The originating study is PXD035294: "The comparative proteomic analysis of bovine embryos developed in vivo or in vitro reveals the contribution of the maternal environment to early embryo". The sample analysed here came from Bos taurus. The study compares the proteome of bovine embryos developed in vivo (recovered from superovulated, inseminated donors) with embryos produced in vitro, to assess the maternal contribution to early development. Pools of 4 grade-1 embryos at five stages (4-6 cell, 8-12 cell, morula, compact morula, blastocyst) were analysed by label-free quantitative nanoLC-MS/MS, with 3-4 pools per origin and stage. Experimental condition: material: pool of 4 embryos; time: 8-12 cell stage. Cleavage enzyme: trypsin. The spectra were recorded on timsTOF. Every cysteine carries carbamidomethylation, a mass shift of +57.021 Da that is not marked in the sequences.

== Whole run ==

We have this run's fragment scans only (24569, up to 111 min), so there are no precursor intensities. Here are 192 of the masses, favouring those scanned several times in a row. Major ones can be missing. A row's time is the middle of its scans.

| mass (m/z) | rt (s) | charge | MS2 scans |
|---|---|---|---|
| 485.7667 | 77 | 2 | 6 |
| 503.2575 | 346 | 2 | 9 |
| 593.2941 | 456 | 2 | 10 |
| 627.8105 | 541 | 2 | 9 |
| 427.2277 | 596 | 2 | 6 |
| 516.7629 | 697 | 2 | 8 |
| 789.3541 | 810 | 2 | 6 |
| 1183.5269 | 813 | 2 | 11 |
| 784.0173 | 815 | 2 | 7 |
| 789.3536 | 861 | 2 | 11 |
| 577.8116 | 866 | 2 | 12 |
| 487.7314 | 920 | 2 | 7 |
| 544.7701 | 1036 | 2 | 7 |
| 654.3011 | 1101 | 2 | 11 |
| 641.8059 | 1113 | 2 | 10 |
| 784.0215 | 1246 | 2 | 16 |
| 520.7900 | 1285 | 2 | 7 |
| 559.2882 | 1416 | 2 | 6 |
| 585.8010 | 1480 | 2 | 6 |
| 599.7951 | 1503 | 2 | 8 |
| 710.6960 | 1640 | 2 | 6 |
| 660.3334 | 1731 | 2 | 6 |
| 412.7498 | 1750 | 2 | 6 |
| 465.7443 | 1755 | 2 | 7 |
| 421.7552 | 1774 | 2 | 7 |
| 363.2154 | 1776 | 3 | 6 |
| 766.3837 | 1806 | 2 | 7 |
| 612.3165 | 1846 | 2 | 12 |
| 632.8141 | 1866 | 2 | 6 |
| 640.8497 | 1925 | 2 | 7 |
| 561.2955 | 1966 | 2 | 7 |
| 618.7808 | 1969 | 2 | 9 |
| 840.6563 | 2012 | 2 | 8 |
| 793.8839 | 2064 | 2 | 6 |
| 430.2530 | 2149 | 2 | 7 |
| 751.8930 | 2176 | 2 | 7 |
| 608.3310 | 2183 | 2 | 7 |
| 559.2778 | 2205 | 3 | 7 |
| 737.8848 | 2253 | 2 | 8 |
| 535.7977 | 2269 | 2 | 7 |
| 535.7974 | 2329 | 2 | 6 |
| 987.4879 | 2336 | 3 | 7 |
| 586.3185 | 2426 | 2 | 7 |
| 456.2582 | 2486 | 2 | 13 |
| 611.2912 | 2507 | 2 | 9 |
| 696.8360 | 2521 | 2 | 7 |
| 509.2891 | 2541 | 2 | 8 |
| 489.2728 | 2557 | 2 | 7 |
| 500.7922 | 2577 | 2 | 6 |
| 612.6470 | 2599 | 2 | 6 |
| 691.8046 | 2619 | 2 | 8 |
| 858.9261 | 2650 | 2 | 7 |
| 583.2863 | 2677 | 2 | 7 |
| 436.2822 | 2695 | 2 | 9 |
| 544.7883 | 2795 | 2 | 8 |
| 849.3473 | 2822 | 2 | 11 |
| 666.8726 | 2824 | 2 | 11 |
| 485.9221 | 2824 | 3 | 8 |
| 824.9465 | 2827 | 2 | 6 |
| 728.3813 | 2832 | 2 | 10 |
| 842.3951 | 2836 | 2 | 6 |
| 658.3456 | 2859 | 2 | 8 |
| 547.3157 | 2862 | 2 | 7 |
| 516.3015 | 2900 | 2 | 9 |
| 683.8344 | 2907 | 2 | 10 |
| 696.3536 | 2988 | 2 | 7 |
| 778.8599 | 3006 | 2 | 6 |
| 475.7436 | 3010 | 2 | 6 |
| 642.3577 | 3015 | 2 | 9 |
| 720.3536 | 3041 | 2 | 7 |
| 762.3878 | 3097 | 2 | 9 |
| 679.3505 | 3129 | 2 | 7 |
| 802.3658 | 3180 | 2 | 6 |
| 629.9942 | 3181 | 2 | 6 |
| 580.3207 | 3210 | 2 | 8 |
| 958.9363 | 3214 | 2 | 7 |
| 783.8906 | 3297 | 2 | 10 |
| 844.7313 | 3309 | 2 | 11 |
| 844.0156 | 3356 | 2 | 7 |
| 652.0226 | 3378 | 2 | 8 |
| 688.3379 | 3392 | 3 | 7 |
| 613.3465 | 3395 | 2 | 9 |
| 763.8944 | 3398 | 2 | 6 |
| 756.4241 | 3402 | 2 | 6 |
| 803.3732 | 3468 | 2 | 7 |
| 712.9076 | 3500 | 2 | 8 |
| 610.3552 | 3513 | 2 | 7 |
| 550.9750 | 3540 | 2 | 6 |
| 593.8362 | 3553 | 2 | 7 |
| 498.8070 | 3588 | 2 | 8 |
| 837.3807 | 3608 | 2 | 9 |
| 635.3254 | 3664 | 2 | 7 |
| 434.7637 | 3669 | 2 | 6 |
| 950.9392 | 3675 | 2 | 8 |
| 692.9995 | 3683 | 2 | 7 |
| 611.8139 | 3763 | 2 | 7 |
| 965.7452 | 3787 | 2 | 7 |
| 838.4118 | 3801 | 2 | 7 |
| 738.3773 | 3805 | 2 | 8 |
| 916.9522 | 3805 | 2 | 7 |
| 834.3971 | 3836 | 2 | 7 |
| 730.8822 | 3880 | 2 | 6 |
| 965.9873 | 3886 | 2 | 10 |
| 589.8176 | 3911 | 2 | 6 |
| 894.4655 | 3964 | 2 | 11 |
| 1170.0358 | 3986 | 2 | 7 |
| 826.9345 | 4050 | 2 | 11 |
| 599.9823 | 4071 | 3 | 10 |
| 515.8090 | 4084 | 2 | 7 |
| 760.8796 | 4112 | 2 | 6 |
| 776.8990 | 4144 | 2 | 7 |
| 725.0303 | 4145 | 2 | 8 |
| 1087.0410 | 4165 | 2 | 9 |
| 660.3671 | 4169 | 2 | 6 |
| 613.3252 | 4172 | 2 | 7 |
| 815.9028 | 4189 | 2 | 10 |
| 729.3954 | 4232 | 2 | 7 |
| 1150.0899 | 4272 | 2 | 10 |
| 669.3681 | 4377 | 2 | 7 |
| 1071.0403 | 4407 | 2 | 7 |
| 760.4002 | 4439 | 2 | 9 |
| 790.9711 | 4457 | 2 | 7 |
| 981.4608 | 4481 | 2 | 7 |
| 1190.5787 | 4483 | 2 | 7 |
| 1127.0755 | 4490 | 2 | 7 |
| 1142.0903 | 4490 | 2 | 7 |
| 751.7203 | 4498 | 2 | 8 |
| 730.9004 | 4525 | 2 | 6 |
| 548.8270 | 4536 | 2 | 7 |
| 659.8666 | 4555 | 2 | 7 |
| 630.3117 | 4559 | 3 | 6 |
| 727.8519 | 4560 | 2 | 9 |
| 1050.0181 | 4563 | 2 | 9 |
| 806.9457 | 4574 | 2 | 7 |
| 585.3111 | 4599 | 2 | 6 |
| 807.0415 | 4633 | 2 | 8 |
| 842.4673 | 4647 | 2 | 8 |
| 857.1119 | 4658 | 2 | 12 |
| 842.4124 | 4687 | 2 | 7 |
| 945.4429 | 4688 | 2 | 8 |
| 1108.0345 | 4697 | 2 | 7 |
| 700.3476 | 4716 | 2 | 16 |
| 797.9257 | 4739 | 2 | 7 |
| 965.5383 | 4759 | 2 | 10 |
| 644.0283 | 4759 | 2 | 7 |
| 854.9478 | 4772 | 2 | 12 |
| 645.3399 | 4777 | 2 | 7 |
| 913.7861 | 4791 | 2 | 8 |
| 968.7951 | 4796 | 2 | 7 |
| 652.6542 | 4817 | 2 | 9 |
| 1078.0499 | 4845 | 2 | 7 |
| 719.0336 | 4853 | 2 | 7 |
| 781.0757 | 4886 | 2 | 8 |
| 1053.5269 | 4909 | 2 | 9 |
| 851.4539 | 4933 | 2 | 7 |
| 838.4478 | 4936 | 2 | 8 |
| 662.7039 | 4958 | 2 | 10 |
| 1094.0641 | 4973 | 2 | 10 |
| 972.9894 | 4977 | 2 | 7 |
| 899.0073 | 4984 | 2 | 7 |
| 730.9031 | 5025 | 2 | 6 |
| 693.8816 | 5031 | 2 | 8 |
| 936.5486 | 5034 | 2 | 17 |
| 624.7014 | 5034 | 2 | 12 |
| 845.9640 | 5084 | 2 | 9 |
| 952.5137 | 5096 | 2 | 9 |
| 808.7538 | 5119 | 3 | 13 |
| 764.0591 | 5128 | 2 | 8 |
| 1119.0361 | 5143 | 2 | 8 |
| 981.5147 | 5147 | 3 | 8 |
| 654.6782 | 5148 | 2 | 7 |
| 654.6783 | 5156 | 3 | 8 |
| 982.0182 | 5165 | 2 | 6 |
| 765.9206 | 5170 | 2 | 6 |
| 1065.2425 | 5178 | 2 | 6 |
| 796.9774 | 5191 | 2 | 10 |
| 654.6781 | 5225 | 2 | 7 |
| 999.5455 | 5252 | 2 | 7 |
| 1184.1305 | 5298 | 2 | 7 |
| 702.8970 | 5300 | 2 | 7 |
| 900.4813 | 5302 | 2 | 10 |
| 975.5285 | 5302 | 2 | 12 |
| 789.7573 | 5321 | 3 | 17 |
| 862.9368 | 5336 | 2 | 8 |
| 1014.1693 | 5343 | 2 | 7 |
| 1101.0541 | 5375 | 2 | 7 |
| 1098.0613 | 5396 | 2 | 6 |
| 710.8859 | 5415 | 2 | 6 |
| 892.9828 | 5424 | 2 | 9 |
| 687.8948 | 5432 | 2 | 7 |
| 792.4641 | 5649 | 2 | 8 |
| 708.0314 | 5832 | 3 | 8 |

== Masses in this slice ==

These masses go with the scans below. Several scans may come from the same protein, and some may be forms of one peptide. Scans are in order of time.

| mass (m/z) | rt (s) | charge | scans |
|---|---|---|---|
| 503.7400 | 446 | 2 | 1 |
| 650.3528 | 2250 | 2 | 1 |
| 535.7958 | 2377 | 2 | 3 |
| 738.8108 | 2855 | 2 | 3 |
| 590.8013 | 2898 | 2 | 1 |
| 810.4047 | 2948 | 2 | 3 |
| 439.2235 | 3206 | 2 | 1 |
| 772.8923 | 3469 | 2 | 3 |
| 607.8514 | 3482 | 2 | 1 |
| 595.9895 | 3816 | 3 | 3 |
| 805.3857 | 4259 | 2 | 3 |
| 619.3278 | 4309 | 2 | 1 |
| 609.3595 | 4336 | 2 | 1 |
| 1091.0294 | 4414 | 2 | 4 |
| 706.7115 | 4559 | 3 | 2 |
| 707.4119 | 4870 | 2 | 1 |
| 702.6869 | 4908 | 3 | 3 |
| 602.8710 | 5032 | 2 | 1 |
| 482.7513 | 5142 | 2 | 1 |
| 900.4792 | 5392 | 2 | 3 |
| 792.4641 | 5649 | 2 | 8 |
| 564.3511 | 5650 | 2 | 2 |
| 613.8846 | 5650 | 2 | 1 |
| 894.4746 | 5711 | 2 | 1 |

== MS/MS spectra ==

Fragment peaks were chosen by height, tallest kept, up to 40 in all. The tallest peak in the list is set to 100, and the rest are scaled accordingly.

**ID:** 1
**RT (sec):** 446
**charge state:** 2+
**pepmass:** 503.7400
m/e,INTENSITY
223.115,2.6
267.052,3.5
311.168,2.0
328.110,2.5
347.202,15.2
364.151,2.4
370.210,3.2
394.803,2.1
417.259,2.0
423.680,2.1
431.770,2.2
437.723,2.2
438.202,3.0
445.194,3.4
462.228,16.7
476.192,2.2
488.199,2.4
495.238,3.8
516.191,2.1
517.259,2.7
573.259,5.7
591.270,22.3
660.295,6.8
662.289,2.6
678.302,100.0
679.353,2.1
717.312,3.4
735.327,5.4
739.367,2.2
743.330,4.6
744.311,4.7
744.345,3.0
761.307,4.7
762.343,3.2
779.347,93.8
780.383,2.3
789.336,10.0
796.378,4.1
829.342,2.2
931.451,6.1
Peak identities: 347.202 y3; 462.228 y4; 591.270 y5; 678.302 y6; 779.347 y7; 573.259 y5-18; 660.295 y6-18; 438.202 y8-17^2+; 931.451 y9-18; 311.168 b4-18
Call: GGLTSEDTAR
Confidence in the match: 99%
Other possibilities: n/a
From: Octanoyl-[acyl-carrier-protein]:protein N-octanoyltransferase LIPT2, mitochondrial (LIPT2, E1BI46)

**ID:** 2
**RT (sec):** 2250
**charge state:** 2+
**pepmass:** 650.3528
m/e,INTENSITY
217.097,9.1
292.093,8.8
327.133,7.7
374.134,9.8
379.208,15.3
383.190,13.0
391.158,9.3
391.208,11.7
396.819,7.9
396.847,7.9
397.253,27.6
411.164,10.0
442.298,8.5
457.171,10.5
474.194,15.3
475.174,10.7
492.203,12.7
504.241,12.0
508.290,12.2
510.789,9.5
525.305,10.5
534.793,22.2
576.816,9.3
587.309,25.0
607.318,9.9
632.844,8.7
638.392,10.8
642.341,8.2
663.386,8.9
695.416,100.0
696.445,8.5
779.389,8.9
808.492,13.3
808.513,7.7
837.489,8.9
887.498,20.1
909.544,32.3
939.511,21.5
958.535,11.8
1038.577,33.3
Peak identities: 397.253 y3; 525.305 y4; 638.392 y5; 695.416 y6; 808.513 y7; 909.544 y8; 1038.577 y9; 576.816 y10^2+; 391.158 b3; 492.203 b4; 508.290 y4-17; 510.789 y9-18^2+; 374.134 b3-17; 474.194 b4-18; 475.174 b4-17; 379.208 int. LQH
Call: FNETIGLQHIK
Confidence in the match: 99%
Other possibilities: n/a
From: CDP-diacylglycerol--glycerol-3-phosphate 3-phosphatidyltransferase, mitochondrial (PGS1, Q2KJ28)

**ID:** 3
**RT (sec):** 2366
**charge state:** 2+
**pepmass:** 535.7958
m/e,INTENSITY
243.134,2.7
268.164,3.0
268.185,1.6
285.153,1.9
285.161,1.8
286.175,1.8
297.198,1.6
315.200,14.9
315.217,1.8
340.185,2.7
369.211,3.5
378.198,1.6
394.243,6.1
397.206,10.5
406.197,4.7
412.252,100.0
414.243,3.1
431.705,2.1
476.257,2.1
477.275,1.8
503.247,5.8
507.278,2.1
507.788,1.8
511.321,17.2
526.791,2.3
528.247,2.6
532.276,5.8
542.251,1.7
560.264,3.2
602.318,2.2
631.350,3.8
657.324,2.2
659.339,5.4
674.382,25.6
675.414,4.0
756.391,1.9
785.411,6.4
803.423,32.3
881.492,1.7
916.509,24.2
Peak identities: 315.200 y3; 412.252 y4; 511.321 y5; 674.382 y6; 803.423 y7; 916.509 y8; 507.278 y9^2+; 268.164 b3; 397.206 b4; 560.264 b5; 659.339 b6; 756.391 b7; 394.243 y4-18; 785.411 y7-18; 369.211 a4; 532.276 a5; 526.791 precursor-18^2+; 243.134 int. LE; 340.185 int. PLE; 406.197 int. LEY; 503.247 int. PLEY; 602.318 int. PLEYV
Call: GPLEYVPPAK
Confidence in the match: 99%
Other possibilities: n/a
From: Major vault protein (MVP, Q3SYU9)

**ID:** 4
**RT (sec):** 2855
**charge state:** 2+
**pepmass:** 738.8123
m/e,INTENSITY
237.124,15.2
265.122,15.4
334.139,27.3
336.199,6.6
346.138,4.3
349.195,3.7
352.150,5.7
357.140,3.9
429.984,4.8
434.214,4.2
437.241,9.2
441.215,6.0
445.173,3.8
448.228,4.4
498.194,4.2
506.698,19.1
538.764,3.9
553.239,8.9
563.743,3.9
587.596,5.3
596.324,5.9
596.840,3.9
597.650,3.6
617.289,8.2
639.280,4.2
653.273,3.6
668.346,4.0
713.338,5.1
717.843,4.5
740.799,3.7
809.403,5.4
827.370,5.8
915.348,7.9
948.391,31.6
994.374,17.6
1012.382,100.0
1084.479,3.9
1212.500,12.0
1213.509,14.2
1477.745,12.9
Peak identities: 441.215 y3; 915.348 y7; 1012.382 y8; 506.698 y8^2+; 1212.500 y10; 265.122 b2; 352.150 b3; 653.273 y5-18; 948.391 y8-64; 994.374 y8-18; 498.194 y8-17^2+; 334.139 b3-18; 237.124 a2; 1213.509 y10 isotope
Call: TYSLPEDDDFM[+15.9949]K
Confidence in the match: 90%
Other possibilities: n/a
From: Coiled-coil domain-containing protein 93 (CCDC93, A0AAA9RRF6)

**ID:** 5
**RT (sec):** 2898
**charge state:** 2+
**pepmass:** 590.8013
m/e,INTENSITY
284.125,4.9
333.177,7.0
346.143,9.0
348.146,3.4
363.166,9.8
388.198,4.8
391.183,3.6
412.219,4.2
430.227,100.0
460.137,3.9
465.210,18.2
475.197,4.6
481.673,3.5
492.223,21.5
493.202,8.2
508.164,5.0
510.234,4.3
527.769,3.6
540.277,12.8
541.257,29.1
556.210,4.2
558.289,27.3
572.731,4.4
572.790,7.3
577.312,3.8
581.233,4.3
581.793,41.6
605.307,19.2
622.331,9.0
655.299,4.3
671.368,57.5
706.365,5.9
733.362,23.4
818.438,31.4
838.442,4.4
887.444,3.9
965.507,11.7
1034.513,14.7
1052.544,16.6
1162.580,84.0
Peak identities: 333.177 y3; 430.227 y4; 558.289 y5; 671.368 y6; 818.438 y7; 965.507 y8; 1052.544 y9; 363.166 b3; 510.234 b4; 412.219 y4-18; 540.277 y5-18; 541.257 y5-17; 346.143 b3-17; 492.223 b4-18; 493.202 b4-17; 605.307 b5-18; 733.362 b6-18; 887.444 b8-18; 581.793 precursor-18^2+; 284.125 int. PGE
Call: QSFFLQPGEK
Confidence in the match: 99%
Other possibilities: n/a
From: Major vault protein (MVP, Q3SYU9)

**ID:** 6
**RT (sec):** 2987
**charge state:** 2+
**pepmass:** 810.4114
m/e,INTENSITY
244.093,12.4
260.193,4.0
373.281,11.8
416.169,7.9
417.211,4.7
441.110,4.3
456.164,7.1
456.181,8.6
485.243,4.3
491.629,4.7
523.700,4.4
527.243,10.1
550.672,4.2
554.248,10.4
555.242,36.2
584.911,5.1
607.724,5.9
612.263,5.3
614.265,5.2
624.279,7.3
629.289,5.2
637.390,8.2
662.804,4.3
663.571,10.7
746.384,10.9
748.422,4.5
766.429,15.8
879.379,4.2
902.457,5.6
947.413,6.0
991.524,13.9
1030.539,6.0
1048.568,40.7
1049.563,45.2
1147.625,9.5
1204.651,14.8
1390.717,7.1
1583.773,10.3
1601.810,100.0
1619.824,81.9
Peak identities: 260.193 y2; 373.281 y3; 637.390 y5; 766.429 y6; 1048.568 y9; 1147.625 y10; 1204.651 y11; 1390.717 y13; 746.384 y14^2+; 416.169 b4; 629.289 b7; 748.422 y6-18; 1030.539 y9-18; 456.181 b5-17; 554.248 b6-18; 555.242 b6-17; 612.263 b7-17; 1619.824 precursor; 244.093 int. GEG; 1049.563 y9 isotope
Call: QTGEGVGPQEYTLIK
Confidence in the match: 99%
Other possibilities: n/a
From: Leucine--tRNA ligase, cytoplasmic (LARS1, A0A3S5ZPT9)

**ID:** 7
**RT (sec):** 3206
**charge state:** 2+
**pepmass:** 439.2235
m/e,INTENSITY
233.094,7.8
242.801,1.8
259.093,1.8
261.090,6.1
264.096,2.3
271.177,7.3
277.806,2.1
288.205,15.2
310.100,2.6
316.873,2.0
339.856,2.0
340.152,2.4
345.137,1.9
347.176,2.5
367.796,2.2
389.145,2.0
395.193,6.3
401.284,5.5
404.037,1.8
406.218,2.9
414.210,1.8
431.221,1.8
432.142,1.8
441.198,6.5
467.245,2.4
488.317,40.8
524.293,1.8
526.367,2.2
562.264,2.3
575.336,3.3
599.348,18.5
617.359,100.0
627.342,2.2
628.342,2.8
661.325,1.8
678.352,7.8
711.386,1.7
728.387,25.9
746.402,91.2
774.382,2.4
Peak identities: 288.205 y2; 401.284 y3; 488.317 y4; 617.359 y5; 746.402 y6; 261.090 b2; 271.177 y2-17; 599.348 y5-18; 728.387 y6-18; 233.094 a2; 259.093 int. EE
Call: MEESIIR
Confidence in the match: 99%
Other possibilities: n/a
From: Major vault protein (MVP, Q3SYU9)

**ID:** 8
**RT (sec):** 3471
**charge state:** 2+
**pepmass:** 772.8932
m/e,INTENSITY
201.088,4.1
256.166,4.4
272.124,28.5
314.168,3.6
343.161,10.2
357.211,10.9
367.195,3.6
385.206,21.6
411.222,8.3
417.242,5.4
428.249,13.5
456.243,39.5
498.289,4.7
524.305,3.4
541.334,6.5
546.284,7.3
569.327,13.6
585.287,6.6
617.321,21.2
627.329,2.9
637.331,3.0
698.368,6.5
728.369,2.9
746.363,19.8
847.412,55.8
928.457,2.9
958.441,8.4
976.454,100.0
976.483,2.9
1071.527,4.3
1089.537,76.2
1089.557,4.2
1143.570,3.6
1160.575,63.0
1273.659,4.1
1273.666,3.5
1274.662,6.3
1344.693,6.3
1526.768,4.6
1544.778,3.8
Peak identities: 417.242 y3; 546.284 y4; 617.321 y5; 746.363 y6; 847.412 y7; 976.454 y8; 1089.537 y9; 1160.575 y10; 1273.666 y11; 637.331 y11^2+; 1344.693 y12; 201.088 b2; 272.124 b3; 385.206 b4; 456.243 b5; 569.327 b6; 698.368 b7; 928.457 b9; 958.441 y8-18; 1071.527 y9-18; 728.369 y13-18^2+; 367.195 b4-18; 357.211 a4; 428.249 a5; 541.334 a6; 1544.778 precursor; 256.166 int. ALA; 314.168 int. EAL
Call: AEALAIETEAELER
Confidence in the match: 99%
Other possibilities: n/a
From: Major vault protein (MVP, Q3SYU9)

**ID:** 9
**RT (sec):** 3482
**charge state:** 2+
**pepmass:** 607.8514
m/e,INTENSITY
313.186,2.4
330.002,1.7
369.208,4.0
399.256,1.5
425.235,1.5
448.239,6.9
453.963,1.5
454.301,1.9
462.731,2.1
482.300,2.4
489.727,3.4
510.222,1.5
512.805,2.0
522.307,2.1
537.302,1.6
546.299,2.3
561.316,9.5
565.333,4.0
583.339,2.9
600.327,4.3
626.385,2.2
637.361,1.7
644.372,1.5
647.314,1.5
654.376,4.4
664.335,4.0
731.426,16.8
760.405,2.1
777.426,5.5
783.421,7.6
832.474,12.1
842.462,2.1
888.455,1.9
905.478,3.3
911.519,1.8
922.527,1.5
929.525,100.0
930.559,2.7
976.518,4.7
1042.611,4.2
Peak identities: 448.239 y4; 561.316 y5; 731.426 y7; 832.474 y8; 929.525 y9; 1042.611 y10; 654.376 b7; 911.519 y9-18; 512.805 y10-18^2+; 626.385 a7; 369.208 int. LPTG; 399.256 int. LLTA; 583.339 int. PTGLLT
Call: TALPTGLLTAEK
Confidence in the match: 99%
Other possibilities: n/a
From: Coiled-coil domain-containing protein 93 (CCDC93, A0AAA9RRF6)

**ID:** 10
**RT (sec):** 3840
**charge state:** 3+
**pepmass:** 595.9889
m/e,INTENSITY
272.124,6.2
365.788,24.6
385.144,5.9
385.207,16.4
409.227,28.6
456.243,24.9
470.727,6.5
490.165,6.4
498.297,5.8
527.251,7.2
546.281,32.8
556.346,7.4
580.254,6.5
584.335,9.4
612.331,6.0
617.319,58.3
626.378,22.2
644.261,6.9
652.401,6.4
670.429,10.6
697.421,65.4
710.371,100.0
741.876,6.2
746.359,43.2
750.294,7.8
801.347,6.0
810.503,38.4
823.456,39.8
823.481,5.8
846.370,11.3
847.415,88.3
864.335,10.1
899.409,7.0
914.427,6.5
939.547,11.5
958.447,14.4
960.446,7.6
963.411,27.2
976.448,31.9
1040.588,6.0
Compared with scan 8, the neutral mass is about 241.17 Da heavier. Shared peaks include scan 8's y4, y5, y6, y7 and y8. Shifted by that mass: that scan's b4 to 626.378 (b6 here), b5 to 697.421 (b7 here), b6 to 810.503 (b8 here), b7 to 939.547 (b9 here).
Peak identities: 546.281 y4; 617.319 y5; 746.359 y6; 847.415 y7; 976.448 y8; 626.378 b6; 697.421 b7; 810.503 b8; 939.547 b9; 1040.588 b10; 958.447 y8-18; 612.331 b12-17^2+; 272.124 int. AEA; 385.207 int. AEAL
Call: LKAEALAIETEAELER
Confidence in the match: 90%
Other possibilities: n/a
From: Major vault protein (MVP, Q3SYU9)

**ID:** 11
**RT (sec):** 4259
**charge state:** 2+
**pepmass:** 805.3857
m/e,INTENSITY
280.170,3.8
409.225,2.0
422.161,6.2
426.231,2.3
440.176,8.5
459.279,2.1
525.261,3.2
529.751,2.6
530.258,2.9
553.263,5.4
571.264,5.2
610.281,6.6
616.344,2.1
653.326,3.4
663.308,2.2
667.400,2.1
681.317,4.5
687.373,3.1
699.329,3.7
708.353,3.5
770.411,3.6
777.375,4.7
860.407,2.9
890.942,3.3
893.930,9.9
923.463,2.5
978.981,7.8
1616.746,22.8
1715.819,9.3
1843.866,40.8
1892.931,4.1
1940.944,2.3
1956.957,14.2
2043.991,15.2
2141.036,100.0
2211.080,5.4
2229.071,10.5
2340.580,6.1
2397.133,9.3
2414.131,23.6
Peak identities: none
Call: not identified

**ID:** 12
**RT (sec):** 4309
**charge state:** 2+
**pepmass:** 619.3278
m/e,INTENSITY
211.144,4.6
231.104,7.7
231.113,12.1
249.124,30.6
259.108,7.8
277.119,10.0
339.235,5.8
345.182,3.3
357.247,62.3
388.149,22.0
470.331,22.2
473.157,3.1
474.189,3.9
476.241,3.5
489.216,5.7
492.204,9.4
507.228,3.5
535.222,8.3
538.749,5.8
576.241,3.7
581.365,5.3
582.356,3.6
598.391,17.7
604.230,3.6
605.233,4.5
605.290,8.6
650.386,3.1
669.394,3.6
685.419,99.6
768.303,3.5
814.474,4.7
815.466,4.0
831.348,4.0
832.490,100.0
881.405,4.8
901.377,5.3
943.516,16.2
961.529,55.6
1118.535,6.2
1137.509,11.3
Peak identities: 357.247 y3; 470.331 y4; 598.391 y5; 685.419 y6; 832.490 y7; 961.529 y8; 277.119 b2; 768.303 b6; 881.405 b7; 339.235 y3-18; 581.365 y5-17; 814.474 y7-18; 815.466 y7-17; 943.516 y8-18; 259.108 b2-18; 388.149 b3-18; 535.222 b4-18; 249.124 a2; 211.144 int. LP; 492.204 int. EFSQ
Call: EFEFSQLPLK
Confidence in the match: 99%
Other possibilities: n/a
From: Signal recognition particle receptor subunit beta (A0AAA9TYX6)

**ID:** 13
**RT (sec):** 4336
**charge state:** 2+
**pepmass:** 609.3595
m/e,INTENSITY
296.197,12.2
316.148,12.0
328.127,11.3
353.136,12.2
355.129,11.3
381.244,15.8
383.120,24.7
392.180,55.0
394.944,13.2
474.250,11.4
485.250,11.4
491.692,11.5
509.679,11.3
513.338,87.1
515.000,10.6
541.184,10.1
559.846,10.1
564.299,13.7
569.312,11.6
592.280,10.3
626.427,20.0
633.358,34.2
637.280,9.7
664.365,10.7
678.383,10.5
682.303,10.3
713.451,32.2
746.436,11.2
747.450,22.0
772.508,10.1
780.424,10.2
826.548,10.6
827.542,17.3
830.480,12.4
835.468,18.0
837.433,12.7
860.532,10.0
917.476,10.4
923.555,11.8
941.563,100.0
Peak identities: 513.338 y5; 626.427 y6; 713.451 y7; 826.548 y8; 941.563 y9; 392.180 b3; 923.555 y9-18; 316.148 int. DLS
Call: IYDLSIPAVVK
Confidence in the match: 99%
Other possibilities: n/a
From: NCK adaptor protein 2 (NCK2, F6QSD9)

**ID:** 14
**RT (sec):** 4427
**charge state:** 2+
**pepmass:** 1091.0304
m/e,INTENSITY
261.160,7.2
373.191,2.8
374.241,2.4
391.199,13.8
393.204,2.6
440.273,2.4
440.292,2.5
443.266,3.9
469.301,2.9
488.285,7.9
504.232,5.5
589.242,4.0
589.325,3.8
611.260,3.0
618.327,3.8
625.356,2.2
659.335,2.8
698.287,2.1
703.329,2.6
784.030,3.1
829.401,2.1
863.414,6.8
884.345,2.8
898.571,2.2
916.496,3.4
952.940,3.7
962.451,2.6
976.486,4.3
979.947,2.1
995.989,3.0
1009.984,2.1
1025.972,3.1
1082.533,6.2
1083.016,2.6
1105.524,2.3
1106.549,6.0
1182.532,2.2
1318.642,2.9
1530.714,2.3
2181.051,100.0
Peak identities: 391.199 y3; 863.414 y7; 976.486 y8; 1105.524 y9; 261.160 b2; 374.241 b3; 488.285 b4; 1318.642 b11; 373.191 y3-18; 1025.972 y17-17^2+; 829.401 b7-17; 1530.714 b13-18; 2181.051 precursor
Call: LFLNETQTEEITEEIPM[+15.9949]K
Confidence in the match: 90%
Other possibilities: n/a
From: Isoleucine--tRNA ligase, cytoplasmic (IARS1, A0AAA9TK25)

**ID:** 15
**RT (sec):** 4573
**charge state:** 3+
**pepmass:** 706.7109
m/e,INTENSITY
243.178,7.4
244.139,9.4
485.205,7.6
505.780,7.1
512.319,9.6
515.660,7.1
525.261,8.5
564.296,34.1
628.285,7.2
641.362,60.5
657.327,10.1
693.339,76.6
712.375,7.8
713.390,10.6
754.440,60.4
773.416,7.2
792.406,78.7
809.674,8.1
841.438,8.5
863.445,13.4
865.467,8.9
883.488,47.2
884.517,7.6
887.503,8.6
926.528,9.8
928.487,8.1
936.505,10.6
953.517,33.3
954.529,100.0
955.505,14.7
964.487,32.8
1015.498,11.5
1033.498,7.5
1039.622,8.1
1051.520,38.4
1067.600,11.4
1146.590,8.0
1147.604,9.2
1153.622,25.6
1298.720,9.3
Peak identities: 564.296 y6; 693.339 y7; 792.406 y8; 863.445 y9; 964.487 y10; 1051.520 y11; 512.319 b4; 641.362 b5; 754.440 b6; 883.488 b7; 954.529 b8; 1067.600 b9; 713.390 b13^2+; 1033.498 y11-18; 1146.590 y12-18; 865.467 b7-18; 936.505 b8-18; 926.528 a8
Call: RELLELEALSTAVESTGTAK
Confidence in the match: 99%
Other possibilities: n/a
From: Major vault protein (MVP, Q3SYU9)

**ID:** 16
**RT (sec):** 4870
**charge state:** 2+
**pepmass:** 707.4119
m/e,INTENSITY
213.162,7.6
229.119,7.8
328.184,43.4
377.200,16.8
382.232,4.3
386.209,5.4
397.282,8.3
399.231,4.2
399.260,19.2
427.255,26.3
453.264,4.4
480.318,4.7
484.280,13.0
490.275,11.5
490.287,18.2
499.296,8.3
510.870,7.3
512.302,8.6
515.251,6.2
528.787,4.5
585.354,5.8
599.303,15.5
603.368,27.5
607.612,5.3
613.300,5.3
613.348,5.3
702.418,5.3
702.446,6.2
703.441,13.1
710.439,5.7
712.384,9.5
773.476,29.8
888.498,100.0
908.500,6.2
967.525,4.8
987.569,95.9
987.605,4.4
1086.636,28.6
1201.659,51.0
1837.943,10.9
Peak identities: 377.200 y3; 490.287 y4; 603.368 y5; 702.446 y6; 773.476 y7; 888.498 y8; 987.569 y9; 1086.636 y10; 1201.659 y11; 213.162 b2; 328.184 b3; 427.255 b4; 712.384 b7; 585.354 y5-18; 399.260 a4; 229.119 int. LD; 397.282 int. AVIL
Call: VLDVVDAVILTEK
Confidence in the match: 99%
Other possibilities: n/a
From: Major vault protein (MVP, Q3SYU9)

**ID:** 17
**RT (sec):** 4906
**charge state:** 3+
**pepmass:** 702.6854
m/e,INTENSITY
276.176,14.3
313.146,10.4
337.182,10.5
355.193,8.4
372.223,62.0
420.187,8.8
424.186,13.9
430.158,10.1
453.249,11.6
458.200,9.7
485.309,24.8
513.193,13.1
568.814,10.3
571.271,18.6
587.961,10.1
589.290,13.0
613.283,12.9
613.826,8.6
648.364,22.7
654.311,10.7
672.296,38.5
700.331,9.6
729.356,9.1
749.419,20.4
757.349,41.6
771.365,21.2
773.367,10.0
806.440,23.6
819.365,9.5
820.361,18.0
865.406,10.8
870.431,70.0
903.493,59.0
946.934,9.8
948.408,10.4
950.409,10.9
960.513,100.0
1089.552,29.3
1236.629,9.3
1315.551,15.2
Peak identities: 372.223 y3; 485.309 y4; 648.364 y5; 749.419 y6; 806.440 y7; 903.493 y8; 960.513 y9; 1089.552 y10; 1236.629 y11; 571.271 b6; 757.349 b7; 870.431 b8; 355.193 y3-17; 729.356 a7
Call: VVAGDEWLFEGPGTYIPQK
Confidence in the match: 99%
Other possibilities: n/a
From: Major vault protein (MVP, Q3SYU9)

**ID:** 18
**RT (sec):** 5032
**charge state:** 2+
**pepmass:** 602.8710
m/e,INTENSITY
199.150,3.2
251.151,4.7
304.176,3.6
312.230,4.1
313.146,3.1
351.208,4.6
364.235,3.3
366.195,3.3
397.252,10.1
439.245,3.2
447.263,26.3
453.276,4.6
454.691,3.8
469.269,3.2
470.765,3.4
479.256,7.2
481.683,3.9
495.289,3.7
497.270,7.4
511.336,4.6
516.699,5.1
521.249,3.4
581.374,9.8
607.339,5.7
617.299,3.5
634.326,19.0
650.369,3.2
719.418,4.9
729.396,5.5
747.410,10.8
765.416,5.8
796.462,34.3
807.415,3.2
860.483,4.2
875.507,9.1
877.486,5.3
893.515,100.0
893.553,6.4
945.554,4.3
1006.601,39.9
Peak identities: 397.252 y3; 581.374 y5; 796.462 y7; 893.515 y8; 447.263 y8^2+; 1006.601 y9; 312.230 b3; 945.554 b9; 875.507 y8-18; 495.289 y9-17^2+; 607.339 b6-17; 251.151 int. LH; 364.235 int. LHL; 497.270 int. PNTAL; 634.326 int. PNTALH
Call: VVLPNTALHLK
Confidence in the match: 99%
Other possibilities: n/a
From: Major vault protein (MVP, Q3SYU9)

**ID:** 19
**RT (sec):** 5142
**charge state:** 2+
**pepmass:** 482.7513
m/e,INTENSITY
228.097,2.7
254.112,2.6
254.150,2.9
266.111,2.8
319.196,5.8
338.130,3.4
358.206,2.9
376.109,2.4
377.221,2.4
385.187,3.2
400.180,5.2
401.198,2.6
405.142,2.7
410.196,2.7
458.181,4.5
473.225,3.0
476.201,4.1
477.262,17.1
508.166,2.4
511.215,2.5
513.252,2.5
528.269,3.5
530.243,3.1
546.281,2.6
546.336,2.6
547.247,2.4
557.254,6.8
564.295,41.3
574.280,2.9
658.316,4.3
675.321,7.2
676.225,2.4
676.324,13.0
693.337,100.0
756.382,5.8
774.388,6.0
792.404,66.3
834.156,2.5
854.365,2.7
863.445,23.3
Compared with scan 15, the neutral mass is about 1153.62 Da lighter. Recurring here: scan 15's y6, y7, y8 and y9.
Peak identities: 319.196 y3; 477.262 y5; 564.295 y6; 693.337 y7; 792.404 y8; 863.445 y9; 401.198 b4; 358.206 y4-18; 546.281 y6-18; 675.321 y7-18; 774.388 y8-18; 254.150 b3-18
Call: TAVESTGTAK
Confidence in the match: 99%
Other possibilities: n/a
From: Major vault protein (MVP, Q3SYU9)

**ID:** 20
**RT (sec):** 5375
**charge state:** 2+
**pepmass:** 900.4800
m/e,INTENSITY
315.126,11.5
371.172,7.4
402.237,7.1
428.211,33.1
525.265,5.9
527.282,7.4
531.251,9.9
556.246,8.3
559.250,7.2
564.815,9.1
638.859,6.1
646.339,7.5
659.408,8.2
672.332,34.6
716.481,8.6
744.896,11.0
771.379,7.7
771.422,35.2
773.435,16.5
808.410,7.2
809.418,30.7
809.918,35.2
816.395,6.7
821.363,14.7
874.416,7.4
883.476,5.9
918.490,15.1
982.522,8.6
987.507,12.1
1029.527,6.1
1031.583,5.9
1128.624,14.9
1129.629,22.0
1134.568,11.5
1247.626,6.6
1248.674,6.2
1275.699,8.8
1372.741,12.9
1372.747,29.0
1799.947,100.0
Peak identities: 771.422 y7; 918.490 y8; 1128.624 y10; 564.815 y10^2+; 1275.699 y11; 1372.747 y12; 428.211 b4; 525.265 b5; 672.332 b6; 1029.527 b9; 1799.947 precursor; 315.126 int. AQD
Call: LAQDPFPLFPGEVLEK
Confidence in the match: 90%
Other possibilities: n/a
From: Major vault protein (MVP, Q3SYU9)

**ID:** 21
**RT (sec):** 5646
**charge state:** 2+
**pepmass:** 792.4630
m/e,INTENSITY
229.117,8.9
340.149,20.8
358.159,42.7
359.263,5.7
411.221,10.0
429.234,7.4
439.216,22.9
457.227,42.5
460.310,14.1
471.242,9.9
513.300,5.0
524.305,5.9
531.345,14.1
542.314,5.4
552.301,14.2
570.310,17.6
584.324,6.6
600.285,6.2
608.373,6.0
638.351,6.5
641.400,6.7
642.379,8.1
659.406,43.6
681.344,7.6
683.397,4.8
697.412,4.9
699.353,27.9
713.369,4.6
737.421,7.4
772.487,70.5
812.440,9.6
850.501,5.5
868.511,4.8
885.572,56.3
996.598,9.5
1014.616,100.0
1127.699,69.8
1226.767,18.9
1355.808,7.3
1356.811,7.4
Peak identities: 359.263 y3; 460.310 y4; 531.345 y5; 659.406 y6; 772.487 y7; 885.572 y8; 1014.616 y9; 1127.699 y10; 1226.767 y11; 1355.808 y12; 229.117 b2; 358.159 b3; 457.227 b4; 570.310 b5; 699.353 b6; 812.440 b7; 641.400 y6-18; 642.379 y6-17; 996.598 y9-18; 340.149 b3-18; 439.216 b4-18; 552.301 b5-18; 681.344 b6-18; 429.234 a4; 542.314 a5; 471.242 int. EVIE; 1356.811 y12 isotope
Call: EVEVIEIIQATVIK
Confidence in the match: 99%
Other possibilities: n/a
From: Major vault protein (MVP, Q3SYU9)

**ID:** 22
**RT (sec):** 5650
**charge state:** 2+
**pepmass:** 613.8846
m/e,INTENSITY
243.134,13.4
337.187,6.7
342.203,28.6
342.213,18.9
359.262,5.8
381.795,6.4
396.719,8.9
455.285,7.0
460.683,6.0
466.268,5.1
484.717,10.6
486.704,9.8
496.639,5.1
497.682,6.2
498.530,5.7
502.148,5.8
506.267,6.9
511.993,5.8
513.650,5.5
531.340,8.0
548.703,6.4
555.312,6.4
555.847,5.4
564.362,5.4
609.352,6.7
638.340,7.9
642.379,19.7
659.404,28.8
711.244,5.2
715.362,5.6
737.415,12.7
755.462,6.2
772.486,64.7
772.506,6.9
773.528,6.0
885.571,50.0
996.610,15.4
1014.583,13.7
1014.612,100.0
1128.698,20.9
Compared with scan 21, this peptide measures about 357.16 Da lighter. The peaks in common include that scan's y3, y5, y6, y7, y8 and y9. Moved by the same mass: scan 21's b6 to 342.203 (b3 here), b7 to 455.285 (b4 here).
Peak identities: 359.262 y3; 531.340 y5; 659.404 y6; 772.486 y7; 885.571 y8; 1014.612 y9; 342.203 b3; 455.285 b4; 642.379 y6-17; 755.462 y7-17; 996.610 y9-18; 555.847 y10-17^2+; 243.134 int. IE
Call: VIEIIQATVIK
Confidence in the match: 99%
Other possibilities: n/a
From: Major vault protein (MVP, Q3SYU9)

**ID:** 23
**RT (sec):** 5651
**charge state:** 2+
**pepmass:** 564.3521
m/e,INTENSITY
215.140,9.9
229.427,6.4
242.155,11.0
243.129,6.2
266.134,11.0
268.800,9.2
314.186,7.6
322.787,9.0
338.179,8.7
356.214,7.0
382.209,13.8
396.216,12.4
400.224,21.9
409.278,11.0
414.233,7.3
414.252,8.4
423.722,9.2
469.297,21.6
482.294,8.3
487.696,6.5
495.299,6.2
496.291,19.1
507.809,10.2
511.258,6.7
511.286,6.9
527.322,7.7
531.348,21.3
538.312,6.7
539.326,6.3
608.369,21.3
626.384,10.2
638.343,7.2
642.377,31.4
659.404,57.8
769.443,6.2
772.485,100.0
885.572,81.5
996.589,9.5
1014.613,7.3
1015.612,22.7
Against scan 22, this peptide measures about 99.07 Da lighter. Recurring here: that scan's y5, y6, y7, y8 and y9. Moved by the same mass: scan 22's b4 to 356.214 (b3 here).
Peak identities: 531.348 y5; 659.404 y6; 772.485 y7; 885.572 y8; 1014.613 y9; 507.809 y9^2+; 243.129 b2; 356.214 b3; 469.297 b4; 769.443 b7; 642.377 y6-17; 996.589 y9-18; 215.140 a2; 414.233 int. IQAT
Call: IEIIQATVIK
Confidence in the match: 99%
Other possibilities: n/a
From: Major vault protein (MVP, Q3SYU9)

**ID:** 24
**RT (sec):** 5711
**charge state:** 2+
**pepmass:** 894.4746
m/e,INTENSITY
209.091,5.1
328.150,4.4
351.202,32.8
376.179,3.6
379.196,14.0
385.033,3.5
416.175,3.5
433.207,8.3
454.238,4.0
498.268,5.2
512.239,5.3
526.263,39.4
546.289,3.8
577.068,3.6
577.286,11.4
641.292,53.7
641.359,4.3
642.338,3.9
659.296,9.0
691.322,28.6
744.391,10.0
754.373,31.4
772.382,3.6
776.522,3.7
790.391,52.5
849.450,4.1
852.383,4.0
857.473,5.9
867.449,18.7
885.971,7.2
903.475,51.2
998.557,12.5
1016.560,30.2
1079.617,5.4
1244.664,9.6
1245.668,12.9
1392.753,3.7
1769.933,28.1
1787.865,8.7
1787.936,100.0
Peak identities: 577.286 y5; 691.322 y6; 790.391 y7; 903.475 y8; 1016.560 y9; 1244.664 y11; 659.296 b6; 772.382 b7; 998.557 b9; 744.391 y13-17^2+; 209.091 b2-18; 379.196 b4-18; 526.263 b5-18; 641.292 b6-18; 754.373 b7-18; 867.449 b8-18; 1079.617 b10-18; 885.971 precursor-17^2+; 1787.936 precursor; 416.175 int. VNDS; 433.207 int. GLFD; 1245.668 y11 isotope
Call: EPGLFDLIIVNDSLDK
Confidence in the match: 90%
Other possibilities: n/a
From: Guanylate kinase (GUK1, P46195)

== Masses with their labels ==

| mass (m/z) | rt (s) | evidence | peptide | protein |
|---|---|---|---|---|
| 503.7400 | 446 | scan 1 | GGLTSEDTAR | LIPT2 |
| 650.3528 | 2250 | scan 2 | FNETIGLQHIK | PGS1 |
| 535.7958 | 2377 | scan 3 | GPLEYVPPAK | MVP |
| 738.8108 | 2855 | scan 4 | TYSLPEDDDFM[+15.9949]K | CCDC93 |
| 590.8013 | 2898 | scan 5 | QSFFLQPGEK | MVP |
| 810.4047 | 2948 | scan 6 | QTGEGVGPQEYTLIK | LARS1 |
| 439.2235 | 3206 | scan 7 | MEESIIR | MVP |
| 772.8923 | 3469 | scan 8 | AEALAIETEAELER | MVP |
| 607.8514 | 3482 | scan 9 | TALPTGLLTAEK | CCDC93 |
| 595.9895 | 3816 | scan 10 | LKAEALAIETEAELER | MVP |
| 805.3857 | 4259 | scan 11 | unassigned | - |
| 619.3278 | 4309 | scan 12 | EFEFSQLPLK | Signal recognition particle receptor subunit beta (A0AAA9TYX6) |
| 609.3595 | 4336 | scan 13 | IYDLSIPAVVK | NCK2 |
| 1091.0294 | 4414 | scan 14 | LFLNETQTEEITEEIPM[+15.9949]K | IARS1 |
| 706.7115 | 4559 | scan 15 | RELLELEALSTAVESTGTAK | MVP |
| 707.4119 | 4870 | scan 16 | VLDVVDAVILTEK | MVP |
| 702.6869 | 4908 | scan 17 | VVAGDEWLFEGPGTYIPQK | MVP |
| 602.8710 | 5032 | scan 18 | VVLPNTALHLK | MVP |
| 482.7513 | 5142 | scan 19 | TAVESTGTAK | MVP |
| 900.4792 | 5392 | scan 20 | LAQDPFPLFPGEVLEK | MVP |
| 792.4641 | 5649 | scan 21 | EVEVIEIIQATVIK | MVP |
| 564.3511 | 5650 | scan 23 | IEIIQATVIK | MVP |
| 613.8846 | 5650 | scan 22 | VIEIIQATVIK | MVP |
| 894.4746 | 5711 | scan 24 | EPGLFDLIIVNDSLDK | GUK1 |

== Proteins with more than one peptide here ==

- Scans 3, 5, 7, 8, 10, 15, 16, 17, 18, 19, 20, 21, 22 and 23: 14 peptides of Major vault protein (MVP, Q3SYU9). These scans cover residues 3-9, 92-107, 114-124, 137-169, 212-224, 306-315, 361-370, 704-723 and 746-761 of its 890 residues.
- Scans 4 and 9: 2 peptides of Coiled-coil domain-containing protein 93 (CCDC93, A0AAA9RRF6). These scans cover residues 209-220 and 285-296 of its 691 residues.